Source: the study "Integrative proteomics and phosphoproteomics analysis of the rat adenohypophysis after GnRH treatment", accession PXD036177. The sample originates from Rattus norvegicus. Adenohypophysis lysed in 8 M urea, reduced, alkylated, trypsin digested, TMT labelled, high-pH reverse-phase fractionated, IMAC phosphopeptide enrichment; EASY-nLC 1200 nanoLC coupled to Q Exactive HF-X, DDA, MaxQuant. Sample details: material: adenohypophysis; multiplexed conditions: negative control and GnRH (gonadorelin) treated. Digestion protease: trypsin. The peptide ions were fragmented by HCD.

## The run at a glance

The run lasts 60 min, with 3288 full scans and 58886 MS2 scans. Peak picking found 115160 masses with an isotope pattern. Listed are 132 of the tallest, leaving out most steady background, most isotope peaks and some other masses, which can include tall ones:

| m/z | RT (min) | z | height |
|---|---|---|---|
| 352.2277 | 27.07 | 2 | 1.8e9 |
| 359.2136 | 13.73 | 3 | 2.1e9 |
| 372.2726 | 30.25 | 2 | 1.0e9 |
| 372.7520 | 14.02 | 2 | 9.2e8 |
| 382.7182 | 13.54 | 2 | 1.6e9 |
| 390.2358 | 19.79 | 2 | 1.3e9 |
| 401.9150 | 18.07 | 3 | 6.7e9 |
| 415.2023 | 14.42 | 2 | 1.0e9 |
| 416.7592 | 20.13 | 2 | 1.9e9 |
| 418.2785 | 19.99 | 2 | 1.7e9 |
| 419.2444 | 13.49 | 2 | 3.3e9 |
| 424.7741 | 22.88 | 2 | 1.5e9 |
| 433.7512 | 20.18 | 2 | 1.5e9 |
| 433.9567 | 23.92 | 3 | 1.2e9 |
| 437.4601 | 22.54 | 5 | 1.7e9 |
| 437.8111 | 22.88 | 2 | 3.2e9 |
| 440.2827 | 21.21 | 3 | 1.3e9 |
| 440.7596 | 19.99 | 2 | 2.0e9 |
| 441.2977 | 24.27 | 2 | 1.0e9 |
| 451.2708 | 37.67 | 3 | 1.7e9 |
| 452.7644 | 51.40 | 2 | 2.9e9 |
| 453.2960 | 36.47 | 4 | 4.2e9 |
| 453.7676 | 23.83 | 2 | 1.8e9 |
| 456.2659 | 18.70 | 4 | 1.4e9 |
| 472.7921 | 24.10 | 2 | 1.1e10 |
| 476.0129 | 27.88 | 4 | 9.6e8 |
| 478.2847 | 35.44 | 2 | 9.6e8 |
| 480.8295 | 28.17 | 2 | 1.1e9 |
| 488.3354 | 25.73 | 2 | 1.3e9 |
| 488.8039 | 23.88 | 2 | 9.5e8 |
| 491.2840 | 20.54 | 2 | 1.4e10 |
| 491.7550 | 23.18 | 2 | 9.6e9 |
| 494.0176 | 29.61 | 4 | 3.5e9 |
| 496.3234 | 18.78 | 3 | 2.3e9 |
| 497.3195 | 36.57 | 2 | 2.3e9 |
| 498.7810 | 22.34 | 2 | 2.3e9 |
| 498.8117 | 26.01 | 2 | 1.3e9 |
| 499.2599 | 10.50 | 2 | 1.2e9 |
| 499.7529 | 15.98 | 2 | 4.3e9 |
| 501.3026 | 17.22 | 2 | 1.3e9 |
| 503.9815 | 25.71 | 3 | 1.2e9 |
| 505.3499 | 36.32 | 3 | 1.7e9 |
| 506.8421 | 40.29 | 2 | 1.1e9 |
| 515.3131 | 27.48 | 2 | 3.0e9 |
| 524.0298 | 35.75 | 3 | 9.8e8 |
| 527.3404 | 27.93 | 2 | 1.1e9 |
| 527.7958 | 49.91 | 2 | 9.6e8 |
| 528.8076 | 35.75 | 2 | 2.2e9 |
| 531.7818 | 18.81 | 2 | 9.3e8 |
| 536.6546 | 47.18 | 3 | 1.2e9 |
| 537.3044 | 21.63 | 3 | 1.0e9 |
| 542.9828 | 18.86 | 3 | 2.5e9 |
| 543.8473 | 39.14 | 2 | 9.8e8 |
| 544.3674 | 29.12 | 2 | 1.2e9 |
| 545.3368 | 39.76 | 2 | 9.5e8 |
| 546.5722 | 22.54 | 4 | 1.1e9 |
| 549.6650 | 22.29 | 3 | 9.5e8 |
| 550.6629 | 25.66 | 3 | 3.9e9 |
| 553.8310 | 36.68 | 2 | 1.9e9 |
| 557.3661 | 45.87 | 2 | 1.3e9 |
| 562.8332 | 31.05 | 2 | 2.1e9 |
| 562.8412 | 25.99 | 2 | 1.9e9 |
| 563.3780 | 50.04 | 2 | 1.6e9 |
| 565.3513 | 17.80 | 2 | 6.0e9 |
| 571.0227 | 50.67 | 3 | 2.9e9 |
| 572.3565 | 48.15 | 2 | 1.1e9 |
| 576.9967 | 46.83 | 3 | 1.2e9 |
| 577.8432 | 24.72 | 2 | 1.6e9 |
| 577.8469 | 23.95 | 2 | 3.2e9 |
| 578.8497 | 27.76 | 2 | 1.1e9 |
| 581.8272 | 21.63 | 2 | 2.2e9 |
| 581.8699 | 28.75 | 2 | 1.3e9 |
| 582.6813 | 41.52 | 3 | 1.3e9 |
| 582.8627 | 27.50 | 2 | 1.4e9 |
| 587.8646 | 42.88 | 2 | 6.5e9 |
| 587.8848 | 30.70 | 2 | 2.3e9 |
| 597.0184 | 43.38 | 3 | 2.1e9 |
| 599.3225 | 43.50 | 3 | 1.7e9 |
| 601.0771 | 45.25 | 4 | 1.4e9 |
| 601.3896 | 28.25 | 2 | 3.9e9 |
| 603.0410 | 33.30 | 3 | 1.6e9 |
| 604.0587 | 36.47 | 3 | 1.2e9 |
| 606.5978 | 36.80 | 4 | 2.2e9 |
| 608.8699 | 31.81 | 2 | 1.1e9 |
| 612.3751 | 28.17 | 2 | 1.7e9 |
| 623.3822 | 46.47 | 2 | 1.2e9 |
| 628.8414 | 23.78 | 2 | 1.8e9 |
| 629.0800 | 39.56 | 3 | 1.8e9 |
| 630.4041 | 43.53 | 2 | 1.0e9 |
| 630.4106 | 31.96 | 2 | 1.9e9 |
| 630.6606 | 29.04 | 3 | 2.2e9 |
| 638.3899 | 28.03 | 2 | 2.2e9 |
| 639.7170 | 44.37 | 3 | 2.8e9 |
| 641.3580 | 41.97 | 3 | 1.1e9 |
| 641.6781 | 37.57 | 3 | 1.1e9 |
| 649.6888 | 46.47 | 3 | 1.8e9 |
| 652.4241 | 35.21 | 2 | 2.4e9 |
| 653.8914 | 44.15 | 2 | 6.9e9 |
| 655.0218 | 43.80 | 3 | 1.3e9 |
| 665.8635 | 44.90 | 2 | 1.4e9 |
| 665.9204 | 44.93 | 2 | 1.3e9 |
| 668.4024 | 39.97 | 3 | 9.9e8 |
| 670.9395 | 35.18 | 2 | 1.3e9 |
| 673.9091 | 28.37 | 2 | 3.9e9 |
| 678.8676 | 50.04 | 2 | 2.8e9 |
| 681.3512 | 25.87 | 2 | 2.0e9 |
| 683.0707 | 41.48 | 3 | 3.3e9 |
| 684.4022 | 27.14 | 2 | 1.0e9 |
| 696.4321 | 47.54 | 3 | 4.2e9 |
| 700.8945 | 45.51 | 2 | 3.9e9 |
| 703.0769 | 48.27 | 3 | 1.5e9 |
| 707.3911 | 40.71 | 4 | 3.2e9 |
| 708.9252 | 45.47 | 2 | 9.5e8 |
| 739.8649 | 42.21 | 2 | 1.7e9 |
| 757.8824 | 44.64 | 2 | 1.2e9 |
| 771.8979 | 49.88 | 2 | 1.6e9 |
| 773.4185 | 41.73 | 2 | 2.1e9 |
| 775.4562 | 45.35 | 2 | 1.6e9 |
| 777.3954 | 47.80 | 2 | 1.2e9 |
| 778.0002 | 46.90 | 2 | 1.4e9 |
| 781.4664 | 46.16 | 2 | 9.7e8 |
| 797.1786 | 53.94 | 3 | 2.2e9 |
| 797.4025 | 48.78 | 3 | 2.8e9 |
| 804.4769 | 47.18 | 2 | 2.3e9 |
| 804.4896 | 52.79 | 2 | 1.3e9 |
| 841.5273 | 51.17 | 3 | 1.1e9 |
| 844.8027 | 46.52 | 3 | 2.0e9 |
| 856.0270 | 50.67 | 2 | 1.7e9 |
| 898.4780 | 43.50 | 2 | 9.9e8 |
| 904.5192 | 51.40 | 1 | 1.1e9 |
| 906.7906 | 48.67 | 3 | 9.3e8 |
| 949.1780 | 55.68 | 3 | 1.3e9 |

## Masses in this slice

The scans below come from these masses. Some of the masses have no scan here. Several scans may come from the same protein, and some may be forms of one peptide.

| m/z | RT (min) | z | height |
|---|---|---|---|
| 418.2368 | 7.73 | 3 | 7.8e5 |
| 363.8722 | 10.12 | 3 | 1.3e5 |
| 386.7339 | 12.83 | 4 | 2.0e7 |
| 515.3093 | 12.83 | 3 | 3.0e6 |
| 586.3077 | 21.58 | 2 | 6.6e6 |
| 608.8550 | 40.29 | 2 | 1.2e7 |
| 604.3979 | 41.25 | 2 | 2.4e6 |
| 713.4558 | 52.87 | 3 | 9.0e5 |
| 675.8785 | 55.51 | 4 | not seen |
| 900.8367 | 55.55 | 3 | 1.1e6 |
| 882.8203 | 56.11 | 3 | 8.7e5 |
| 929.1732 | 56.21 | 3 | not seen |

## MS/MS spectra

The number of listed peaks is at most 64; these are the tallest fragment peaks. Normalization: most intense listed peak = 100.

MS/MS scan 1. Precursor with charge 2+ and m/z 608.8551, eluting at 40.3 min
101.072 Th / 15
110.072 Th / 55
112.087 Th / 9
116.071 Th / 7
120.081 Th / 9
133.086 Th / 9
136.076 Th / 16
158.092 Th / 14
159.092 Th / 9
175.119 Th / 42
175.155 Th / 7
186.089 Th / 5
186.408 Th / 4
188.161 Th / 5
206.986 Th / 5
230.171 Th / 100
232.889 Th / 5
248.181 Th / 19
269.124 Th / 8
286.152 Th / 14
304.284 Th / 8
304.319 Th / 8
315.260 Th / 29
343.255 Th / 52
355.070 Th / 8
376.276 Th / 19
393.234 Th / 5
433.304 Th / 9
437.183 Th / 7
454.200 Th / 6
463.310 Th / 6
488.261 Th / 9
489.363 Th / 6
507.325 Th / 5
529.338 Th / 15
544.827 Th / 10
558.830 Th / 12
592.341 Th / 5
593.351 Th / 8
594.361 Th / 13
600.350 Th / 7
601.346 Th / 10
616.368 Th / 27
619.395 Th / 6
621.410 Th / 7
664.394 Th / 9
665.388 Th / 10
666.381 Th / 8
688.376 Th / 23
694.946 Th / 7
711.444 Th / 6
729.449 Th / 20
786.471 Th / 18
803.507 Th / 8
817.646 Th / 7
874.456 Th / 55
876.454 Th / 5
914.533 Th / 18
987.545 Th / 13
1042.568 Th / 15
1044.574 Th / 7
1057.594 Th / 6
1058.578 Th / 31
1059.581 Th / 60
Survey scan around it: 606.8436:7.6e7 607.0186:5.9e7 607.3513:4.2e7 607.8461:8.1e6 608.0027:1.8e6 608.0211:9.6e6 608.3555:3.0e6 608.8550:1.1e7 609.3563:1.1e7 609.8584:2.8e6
Fragment assignments: {"101.072": "imm(Q)", "112.087": "imm(R-NH3)", "158.092": "y1-NH3", "159.092": "imm(W)", "175.119": "y1", "230.171": "cleaved tag", "286.152": "y2-NH3", "315.260": "a1", "343.255": "b1", "488.261": "y4", "529.338": "b2", "600.350": "parent-NH3^2+", "601.346": "y5", "616.368": "b3", "688.376": "y6", "711.444": "b4-H2O", "729.449": "b4", "786.471": "b5", "874.456": "y7", "914.533": "b6"}
Plausible peptides: {"[TMT6plex]-LWSLGQQR": "secure, 99%"}
From: WD repeat-containing protein 48 (Wdr48, A6I3Y0)

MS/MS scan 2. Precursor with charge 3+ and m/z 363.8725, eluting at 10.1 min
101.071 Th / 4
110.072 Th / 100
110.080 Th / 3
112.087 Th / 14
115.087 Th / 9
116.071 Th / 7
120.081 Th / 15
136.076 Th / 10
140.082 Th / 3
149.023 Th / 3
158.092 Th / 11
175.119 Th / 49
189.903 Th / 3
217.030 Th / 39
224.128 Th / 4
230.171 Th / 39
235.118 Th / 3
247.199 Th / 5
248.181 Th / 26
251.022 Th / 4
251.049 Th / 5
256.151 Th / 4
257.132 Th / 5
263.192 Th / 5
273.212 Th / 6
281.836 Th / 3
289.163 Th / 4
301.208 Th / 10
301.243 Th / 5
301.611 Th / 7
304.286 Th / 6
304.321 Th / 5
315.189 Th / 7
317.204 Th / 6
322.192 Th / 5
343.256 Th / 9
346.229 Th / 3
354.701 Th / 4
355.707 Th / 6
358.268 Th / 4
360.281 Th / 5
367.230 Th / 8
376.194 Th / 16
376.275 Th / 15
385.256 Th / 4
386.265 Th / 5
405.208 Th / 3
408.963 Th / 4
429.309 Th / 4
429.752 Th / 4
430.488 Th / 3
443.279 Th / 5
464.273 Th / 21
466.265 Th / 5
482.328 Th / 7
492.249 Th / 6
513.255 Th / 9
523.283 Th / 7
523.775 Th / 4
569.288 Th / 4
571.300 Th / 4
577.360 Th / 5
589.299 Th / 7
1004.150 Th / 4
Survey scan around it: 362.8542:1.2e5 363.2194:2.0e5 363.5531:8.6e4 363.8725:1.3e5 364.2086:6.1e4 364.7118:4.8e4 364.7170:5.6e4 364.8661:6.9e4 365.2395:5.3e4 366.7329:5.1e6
Fragment assignments: {"110.072": "imm(H)", "112.087": "imm(R-NH3)", "136.076": "imm(Y)", "158.092": "y1-NH3", "175.119": "y1", "230.171": "cleaved tag", "257.132": "y4^2+", "273.212": "a1", "289.163": "y2", "301.208": "b1", "376.194": "y3", "464.273": "b2", "513.255": "y4", "577.360": "b3"}
Plausible peptides: {"[TMT6plex]-AYIHSNR": "secure, 99%"}
From: Protein odr-4 homolog (Odr4, A0A8I6AVP7)

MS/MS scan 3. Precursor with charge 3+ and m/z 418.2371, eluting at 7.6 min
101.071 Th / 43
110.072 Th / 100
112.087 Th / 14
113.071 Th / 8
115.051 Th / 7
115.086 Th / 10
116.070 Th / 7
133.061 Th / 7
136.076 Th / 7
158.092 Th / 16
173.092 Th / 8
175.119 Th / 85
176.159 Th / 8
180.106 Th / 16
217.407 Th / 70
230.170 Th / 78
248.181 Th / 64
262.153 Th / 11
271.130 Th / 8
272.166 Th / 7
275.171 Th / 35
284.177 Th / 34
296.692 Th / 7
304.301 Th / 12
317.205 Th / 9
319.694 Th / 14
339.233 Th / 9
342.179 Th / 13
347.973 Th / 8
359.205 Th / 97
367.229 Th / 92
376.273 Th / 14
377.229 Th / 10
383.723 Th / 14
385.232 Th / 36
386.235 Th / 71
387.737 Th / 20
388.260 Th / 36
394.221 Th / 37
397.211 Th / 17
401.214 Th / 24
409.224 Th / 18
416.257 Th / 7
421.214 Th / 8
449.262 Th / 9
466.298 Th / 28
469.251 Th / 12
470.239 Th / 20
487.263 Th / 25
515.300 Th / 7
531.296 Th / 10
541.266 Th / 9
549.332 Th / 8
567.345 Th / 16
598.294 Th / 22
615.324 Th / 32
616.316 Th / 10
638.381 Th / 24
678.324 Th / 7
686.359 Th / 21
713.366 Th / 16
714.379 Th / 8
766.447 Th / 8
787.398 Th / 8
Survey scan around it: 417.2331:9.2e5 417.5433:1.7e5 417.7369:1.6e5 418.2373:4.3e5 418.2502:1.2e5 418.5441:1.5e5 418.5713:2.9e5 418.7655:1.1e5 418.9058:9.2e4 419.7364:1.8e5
Fragment assignments: {"101.071": "imm(Q)", "110.072": "imm(H)", "112.087": "imm(R-NH3)", "158.092": "y1-NH3", "173.092": "internal-TA", "175.119": "y1", "180.106": "y3^2+", "230.170": "cleaved tag", "262.153": "y2", "275.171": "b3-H2O^2+", "284.177": "b3^2+", "319.694": "b4^2+", "339.233": "a1", "342.179": "y3-NH3", "359.205": "y3", "367.229": "b1", "383.723": "b5^2+", "466.298": "b2", "469.251": "y4-H2O", "470.239": "y4-NH3", "487.263": "y4", "549.332": "b3-H2O", "567.345": "b3", "598.294": "y5-NH3", "615.324": "y5", "638.381": "b4", "686.359": "y6", "766.447": "b5"}
Plausible peptides: {"[TMT6plex]-HVTAQQPSR": "secure, 99%"}
From: Heterogeneous nuclear ribonucleoprotein D-like (Hnrnpdl, A0A0G2KAZ7)

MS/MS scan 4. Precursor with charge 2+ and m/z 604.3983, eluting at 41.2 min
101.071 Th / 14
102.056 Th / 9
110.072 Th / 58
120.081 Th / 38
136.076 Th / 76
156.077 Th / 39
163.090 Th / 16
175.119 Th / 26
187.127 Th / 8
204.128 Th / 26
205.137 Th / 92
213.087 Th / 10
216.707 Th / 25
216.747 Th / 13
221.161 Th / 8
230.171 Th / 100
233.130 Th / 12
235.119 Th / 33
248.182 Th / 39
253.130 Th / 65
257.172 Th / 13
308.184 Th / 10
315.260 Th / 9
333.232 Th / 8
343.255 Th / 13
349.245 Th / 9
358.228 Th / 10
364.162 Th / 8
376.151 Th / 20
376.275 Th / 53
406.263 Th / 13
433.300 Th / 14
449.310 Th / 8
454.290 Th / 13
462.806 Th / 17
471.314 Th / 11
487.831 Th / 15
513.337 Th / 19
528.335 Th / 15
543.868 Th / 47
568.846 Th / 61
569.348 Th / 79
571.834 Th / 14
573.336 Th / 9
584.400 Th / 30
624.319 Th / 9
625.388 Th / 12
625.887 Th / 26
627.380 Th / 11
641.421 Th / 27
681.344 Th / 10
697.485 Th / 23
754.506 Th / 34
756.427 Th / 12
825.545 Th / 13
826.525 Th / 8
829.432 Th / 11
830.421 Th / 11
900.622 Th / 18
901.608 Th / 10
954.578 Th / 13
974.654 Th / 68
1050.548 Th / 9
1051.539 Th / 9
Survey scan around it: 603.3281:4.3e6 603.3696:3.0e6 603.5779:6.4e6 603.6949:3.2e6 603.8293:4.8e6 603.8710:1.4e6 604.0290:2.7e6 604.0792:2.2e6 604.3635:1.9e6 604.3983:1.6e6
Fragment assignments: none made
Plausible peptides: unidentified
Some peaks fit a peptide that may have been co-isolated: [TMT6plex]-QLLLQEVENHK[TMT6plex]/3 at m/z 603.69, with y1 376.275, b2 471.314, y2 513.337, b3 584.400, y3 627.380, b4 697.485, b5 825.545, b6 954.578

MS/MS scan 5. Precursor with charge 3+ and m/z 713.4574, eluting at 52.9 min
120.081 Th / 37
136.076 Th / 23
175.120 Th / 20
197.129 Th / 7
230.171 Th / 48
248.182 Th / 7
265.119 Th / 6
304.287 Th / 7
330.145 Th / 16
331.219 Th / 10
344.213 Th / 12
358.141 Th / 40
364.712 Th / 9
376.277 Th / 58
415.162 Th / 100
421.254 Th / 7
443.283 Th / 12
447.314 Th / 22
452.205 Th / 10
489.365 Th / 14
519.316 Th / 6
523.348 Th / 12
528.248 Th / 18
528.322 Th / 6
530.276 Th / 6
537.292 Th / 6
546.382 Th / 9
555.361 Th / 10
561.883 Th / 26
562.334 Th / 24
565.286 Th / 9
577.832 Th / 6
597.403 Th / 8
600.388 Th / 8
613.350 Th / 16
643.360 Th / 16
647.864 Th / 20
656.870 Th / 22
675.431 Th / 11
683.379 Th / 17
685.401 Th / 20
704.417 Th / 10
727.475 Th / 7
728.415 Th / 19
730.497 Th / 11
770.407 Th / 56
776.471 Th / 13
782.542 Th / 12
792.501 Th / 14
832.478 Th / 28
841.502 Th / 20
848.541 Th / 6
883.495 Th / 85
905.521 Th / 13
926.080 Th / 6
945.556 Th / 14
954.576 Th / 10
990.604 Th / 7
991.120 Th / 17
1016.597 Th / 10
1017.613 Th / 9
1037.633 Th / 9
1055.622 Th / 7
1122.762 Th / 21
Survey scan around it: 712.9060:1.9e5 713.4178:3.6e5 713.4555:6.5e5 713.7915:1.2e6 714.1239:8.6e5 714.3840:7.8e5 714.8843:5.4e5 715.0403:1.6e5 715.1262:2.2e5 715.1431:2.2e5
Fragment assignments: {"120.081": "imm(F)", "175.120": "y1", "230.171": "cleaved tag", "344.213": "b1", "443.283": "b2", "555.361": "y5", "561.883": "y8^2+", "597.403": "y9^2+", "685.401": "b4", "727.475": "y11^2+", "792.501": "b10^2+", "832.478": "b5", "848.541": "y13^2+", "926.080": "b13^2+", "945.556": "b6", "1016.597": "b7", "1122.762": "y8"}
Plausible peptides: {"[TMT6plex]-NVLEFLAPLK[TMT6plex]PVAIR": "secure, 99%"}
From: RNA binding motif protein 19 (Rbm19, A0ABK0LLW4)

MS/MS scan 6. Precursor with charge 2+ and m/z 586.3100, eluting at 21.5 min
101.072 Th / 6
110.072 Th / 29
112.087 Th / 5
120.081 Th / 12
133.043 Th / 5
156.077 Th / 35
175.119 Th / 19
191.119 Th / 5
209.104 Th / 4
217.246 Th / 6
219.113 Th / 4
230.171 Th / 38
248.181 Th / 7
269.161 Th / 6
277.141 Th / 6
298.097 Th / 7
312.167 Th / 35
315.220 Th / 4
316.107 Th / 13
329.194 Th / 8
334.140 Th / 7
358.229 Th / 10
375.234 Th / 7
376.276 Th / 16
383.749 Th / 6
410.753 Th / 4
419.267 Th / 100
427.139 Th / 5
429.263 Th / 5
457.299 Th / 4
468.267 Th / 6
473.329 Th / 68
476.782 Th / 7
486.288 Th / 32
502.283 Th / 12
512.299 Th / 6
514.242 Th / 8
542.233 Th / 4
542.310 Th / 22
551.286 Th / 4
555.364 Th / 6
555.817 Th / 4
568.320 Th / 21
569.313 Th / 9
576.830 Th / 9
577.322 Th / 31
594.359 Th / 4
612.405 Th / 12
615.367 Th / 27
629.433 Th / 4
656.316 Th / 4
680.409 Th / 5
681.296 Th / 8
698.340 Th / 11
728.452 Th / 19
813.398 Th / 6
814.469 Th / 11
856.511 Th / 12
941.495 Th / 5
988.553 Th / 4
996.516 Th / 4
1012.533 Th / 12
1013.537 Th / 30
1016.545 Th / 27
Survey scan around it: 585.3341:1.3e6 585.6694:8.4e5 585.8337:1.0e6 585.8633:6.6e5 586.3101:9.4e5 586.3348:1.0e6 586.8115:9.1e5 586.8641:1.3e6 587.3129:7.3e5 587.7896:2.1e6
Fragment assignments: {"101.072": "imm(Q)", "110.072": "imm(H)", "133.043": "imm(C(cam))", "156.077": "y1", "230.171": "cleaved tag", "298.097": "y2-H2O", "316.107": "y2", "427.139": "y3-NH3", "502.283": "b4", "615.367": "b5", "728.452": "b6", "856.511": "b7", "988.553": "a8", "1016.545": "b8"}
Plausible peptides: {"[TMT6plex]-GGASIIQC[Carbamidomethyl]H": "secure, 98%"}
From: WD repeat-containing protein 48 (Wdr48, A6I3Y0)

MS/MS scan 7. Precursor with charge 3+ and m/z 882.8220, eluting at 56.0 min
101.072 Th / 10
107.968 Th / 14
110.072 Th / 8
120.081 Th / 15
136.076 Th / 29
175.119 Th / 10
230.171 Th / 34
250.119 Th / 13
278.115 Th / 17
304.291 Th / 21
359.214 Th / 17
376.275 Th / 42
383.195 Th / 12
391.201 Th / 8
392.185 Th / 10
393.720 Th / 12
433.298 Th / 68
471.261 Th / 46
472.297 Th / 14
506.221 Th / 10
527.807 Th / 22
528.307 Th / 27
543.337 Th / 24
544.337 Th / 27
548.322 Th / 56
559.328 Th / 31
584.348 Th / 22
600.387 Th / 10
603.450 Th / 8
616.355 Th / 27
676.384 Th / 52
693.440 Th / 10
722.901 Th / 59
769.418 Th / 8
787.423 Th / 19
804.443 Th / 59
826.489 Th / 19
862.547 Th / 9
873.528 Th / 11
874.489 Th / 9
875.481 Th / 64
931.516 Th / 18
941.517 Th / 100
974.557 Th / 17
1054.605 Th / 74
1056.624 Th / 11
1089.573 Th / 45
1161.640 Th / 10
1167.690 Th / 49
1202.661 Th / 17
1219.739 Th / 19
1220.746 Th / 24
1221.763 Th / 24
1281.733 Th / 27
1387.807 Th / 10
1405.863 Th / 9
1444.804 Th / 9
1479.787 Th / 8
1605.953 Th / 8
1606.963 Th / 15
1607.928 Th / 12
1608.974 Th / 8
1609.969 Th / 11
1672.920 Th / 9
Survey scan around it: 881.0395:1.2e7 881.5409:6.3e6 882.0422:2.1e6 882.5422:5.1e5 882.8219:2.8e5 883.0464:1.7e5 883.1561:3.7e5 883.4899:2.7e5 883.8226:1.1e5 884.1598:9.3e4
Fragment assignments: {"101.072": "imm(Q)", "136.076": "imm(Y)", "230.171": "cleaved tag", "250.119": "internal-NY-CO", "278.115": "internal-NY", "376.275": "y1", "383.195": "internal-GPLD", "391.201": "internal-INY", "392.185": "internal-YID", "393.720": "y5-H2O^2+", "433.298": "y2", "548.322": "y3", "559.328": "b3", "616.355": "b4", "676.384": "y4", "787.423": "y5-NH3", "804.443": "y5", "826.489": "b6", "875.481": "y6", "941.517": "b7", "974.557": "y7", "1054.605": "b8", "1089.573": "y8", "1167.690": "b9", "1202.661": "y9", "1281.733": "b10", "1444.804": "b11", "1479.787": "y11", "1672.920": "b13"}
Plausible peptides: {"[TMT6plex]-SLEGPLDLINYIDVAQQDGK[TMT6plex]": "secure, 99%"}
From: Integrin beta-1-binding protein 1 (Itgb1bp1, A0A8I6GLU4)

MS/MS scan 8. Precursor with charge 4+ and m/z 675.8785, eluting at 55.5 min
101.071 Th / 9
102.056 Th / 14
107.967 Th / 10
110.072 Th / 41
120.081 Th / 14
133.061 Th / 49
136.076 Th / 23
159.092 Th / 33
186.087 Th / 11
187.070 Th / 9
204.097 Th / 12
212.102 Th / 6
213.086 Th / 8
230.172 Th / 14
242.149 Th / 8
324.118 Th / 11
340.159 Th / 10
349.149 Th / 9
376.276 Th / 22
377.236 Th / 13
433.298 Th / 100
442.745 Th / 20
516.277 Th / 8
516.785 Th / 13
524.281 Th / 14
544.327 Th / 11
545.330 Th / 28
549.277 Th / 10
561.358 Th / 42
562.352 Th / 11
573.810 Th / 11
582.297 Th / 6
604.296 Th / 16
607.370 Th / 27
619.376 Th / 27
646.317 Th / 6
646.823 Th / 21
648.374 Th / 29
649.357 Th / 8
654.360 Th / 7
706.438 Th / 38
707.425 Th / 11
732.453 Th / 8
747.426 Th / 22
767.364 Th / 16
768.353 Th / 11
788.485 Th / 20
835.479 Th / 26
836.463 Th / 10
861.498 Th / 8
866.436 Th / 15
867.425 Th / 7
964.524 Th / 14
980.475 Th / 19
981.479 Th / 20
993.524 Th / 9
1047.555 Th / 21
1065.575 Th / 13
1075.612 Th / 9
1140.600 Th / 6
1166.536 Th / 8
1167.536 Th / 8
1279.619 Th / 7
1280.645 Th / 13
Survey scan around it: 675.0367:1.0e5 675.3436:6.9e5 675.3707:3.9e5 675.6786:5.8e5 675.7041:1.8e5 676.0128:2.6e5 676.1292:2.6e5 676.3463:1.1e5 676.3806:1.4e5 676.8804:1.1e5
Fragment assignments: {"101.071": "imm(Q)", "102.056": "imm(E)", "136.076": "imm(Y)", "230.172": "cleaved tag", "349.149": "internal-GQY", "376.276": "y1", "433.298": "y2", "544.327": "y3-NH3", "561.358": "y3", "607.370": "b3", "706.438": "b4", "788.485": "y5", "835.479": "b5", "964.524": "b6", "1065.575": "b7"}
Plausible peptides: {"[TMT6plex]-TYIVEETVGQYLSSINLQGK[TMT6plex]": "secure, 99%"}
From: Protein odr-4 homolog (Odr4, A0A8I6AVP7)

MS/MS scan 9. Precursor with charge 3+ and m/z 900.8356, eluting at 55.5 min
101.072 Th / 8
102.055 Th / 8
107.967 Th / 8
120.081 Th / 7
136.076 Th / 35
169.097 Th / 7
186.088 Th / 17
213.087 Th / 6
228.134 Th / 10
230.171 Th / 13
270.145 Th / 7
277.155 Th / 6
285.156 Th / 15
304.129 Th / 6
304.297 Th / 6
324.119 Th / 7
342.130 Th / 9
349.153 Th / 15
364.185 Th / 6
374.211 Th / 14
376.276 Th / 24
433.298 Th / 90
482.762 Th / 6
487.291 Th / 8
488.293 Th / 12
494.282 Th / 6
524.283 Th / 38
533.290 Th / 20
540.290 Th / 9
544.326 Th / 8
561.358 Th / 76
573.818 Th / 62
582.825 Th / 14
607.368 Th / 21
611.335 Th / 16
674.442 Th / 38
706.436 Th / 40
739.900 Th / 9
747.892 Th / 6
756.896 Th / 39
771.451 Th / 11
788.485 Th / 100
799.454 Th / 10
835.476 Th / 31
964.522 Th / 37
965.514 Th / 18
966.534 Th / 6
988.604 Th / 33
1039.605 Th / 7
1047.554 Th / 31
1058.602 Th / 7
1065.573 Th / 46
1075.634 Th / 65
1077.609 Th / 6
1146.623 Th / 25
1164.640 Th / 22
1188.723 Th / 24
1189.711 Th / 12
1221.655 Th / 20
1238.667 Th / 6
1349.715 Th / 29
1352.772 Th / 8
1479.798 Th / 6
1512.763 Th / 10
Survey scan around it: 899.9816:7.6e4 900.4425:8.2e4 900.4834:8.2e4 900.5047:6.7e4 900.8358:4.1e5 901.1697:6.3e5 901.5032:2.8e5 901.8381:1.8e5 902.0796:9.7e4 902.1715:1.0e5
Same neutral mass as scan 8, at another charge and at about the same time. The peaks in common include scan 8's b4, b5, b6, b7, y1, y2, y3 and y5.
Fragment assignments: {"101.072": "imm(Q)", "102.055": "imm(E)", "136.076": "imm(Y)", "186.088": "internal-GQ", "228.134": "internal-IN", "230.171": "cleaved tag", "277.155": "internal-YI", "285.156": "internal-VGQ", "349.153": "internal-GQY", "364.185": "internal-YLS", "376.276": "y1", "433.298": "y2", "494.282": "b2", "544.326": "y3-NH3", "561.358": "y3", "607.368": "b3", "674.442": "y4", "706.436": "b4", "771.451": "y5-NH3", "788.485": "y5", "835.476": "b5", "964.522": "b6", "988.604": "y7", "1058.602": "y8-NH3", "1065.573": "b7", "1075.634": "y8", "1146.623": "b8-H2O", "1164.640": "b8", "1188.723": "y9", "1221.655": "b9", "1349.715": "b10", "1512.763": "b11"}
Plausible peptides: {"[TMT6plex]-TYIVEETVGQYLSSINLQGK[TMT6plex]": "secure, 99%"}
From: Protein odr-4 homolog (Odr4, A0A8I6AVP7)

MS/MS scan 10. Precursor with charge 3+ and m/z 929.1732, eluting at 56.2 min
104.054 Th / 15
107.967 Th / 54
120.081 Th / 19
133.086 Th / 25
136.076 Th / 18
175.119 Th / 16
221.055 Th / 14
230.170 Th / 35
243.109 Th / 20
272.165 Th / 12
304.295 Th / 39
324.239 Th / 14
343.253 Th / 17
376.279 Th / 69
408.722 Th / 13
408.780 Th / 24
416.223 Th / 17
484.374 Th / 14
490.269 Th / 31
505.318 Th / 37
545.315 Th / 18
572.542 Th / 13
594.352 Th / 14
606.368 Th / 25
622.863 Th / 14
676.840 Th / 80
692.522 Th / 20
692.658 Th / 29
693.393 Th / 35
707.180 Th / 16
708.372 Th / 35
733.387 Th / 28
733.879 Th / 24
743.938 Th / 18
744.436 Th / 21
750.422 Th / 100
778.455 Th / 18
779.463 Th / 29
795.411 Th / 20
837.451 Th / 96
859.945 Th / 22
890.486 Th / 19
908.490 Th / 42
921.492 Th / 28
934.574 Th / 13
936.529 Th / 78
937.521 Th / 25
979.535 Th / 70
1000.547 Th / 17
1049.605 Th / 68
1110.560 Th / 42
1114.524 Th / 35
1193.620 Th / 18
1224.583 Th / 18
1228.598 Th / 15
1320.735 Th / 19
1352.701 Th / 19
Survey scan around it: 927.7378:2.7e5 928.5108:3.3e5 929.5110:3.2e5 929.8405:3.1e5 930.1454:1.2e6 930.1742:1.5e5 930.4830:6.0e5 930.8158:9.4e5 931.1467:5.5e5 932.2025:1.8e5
Fragment assignments: {"104.054": "imm(M)", "136.076": "imm(Y)", "230.170": "cleaved tag", "243.109": "internal-NQ", "376.279": "y1", "505.318": "y2", "545.315": "b3", "606.368": "y3", "693.393": "y4", "708.372": "b4", "733.387": "y5-NH3", "750.422": "y5", "795.411": "b5", "837.451": "y6", "890.486": "b6-H2O", "908.490": "b6", "936.529": "y7", "979.535": "b7", "1049.605": "y8", "1110.560": "b8", "1320.735": "y11"}
Plausible peptides: {"[TMT6plex]-DSIYSLAMNQLGTIIVSGSTEK[TMT6plex]": "secure, 99%"}
From: WD repeat-containing protein 48 (Wdr48, A6I3Y0)

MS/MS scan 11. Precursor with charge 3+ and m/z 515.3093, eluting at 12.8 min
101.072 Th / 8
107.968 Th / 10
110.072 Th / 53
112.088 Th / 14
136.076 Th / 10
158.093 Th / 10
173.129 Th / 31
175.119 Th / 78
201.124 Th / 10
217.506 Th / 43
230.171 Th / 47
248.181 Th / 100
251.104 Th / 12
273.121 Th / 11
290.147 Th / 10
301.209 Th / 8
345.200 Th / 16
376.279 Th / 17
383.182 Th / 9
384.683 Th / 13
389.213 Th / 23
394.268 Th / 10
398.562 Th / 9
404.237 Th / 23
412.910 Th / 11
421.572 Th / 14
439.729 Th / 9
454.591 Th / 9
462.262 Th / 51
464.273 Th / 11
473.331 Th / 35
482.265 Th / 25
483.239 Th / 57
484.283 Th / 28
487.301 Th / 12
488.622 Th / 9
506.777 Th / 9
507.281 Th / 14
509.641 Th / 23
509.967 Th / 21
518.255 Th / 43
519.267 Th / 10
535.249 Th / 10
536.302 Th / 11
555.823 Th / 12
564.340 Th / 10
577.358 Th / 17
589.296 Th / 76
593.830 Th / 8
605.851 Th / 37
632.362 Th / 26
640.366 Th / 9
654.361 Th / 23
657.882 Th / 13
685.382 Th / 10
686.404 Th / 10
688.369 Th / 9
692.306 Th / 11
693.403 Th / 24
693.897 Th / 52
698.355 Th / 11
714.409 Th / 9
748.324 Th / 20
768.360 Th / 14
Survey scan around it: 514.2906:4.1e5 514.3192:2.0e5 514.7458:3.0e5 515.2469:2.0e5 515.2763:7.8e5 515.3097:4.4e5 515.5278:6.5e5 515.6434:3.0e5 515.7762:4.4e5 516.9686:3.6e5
Compared with scan 2, this peptide measures about 454.31 Da heavier. Recurring here: that scan's b1, b2 and b3. Shifted by that mass, divided by the ion's charge: that scan's y4^2+ to 484.283 (y6^2+ here).
Fragment assignments: {"110.072": "imm(H)", "112.088": "imm(R-NH3)", "136.076": "imm(Y)", "230.171": "cleaved tag", "301.209": "b1", "376.279": "y1", "464.273": "b2", "473.331": "y2", "484.283": "y6^2+", "509.641": "parent-NH3^3+", "536.302": "b7^2+", "577.358": "b3"}
Plausible peptides: {"[TMT6plex]-AYIHSNRPK[TMT6plex]": "secure, 99%"}
From: Protein odr-4 homolog (Odr4, A0A8I6AVP7)

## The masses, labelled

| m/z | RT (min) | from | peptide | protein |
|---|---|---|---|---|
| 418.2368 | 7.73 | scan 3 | [TMT6plex]-HVTAQQPSR | Hnrnpdl |
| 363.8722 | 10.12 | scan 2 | [TMT6plex]-AYIHSNR | Odr4 |
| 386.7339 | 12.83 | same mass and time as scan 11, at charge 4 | [TMT6plex]-AYIHSNRPK[TMT6plex] | Odr4 |
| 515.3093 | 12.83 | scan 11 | [TMT6plex]-AYIHSNRPK[TMT6plex] | Odr4 |
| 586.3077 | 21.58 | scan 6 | [TMT6plex]-GGASIIQC[Carbamidomethyl]H | Wdr48 |
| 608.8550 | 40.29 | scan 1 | [TMT6plex]-LWSLGQQR | Wdr48 |
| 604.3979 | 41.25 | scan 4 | not assigned | - |
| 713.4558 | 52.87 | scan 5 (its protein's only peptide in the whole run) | [TMT6plex]-NVLEFLAPLK[TMT6plex]PVAIR | Rbm19 (rests on one peptide) |
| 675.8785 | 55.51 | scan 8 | [TMT6plex]-TYIVEETVGQYLSSINLQGK[TMT6plex] | Odr4 |
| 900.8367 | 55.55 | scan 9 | [TMT6plex]-TYIVEETVGQYLSSINLQGK[TMT6plex] | Odr4 |
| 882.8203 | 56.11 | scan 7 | [TMT6plex]-SLEGPLDLINYIDVAQQDGK[TMT6plex] | Itgb1bp1 |
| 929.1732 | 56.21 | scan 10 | [TMT6plex]-DSIYSLAMNQLGTIIVSGSTEK[TMT6plex] | Wdr48 |

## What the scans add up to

- Scans 1, 6 and 10: 3 peptides of WD repeat-containing protein 48 (Wdr48, A6I3Y0). These scans cover residues 169-190, 236-243 and 359-367 of its 712 residues.
- Scans 2, 8, 9 and 11: 3 peptides of Protein odr-4 homolog (Odr4, A0A8I6AVP7). These scans cover residues 4-23 and 288-296 of its 447 residues.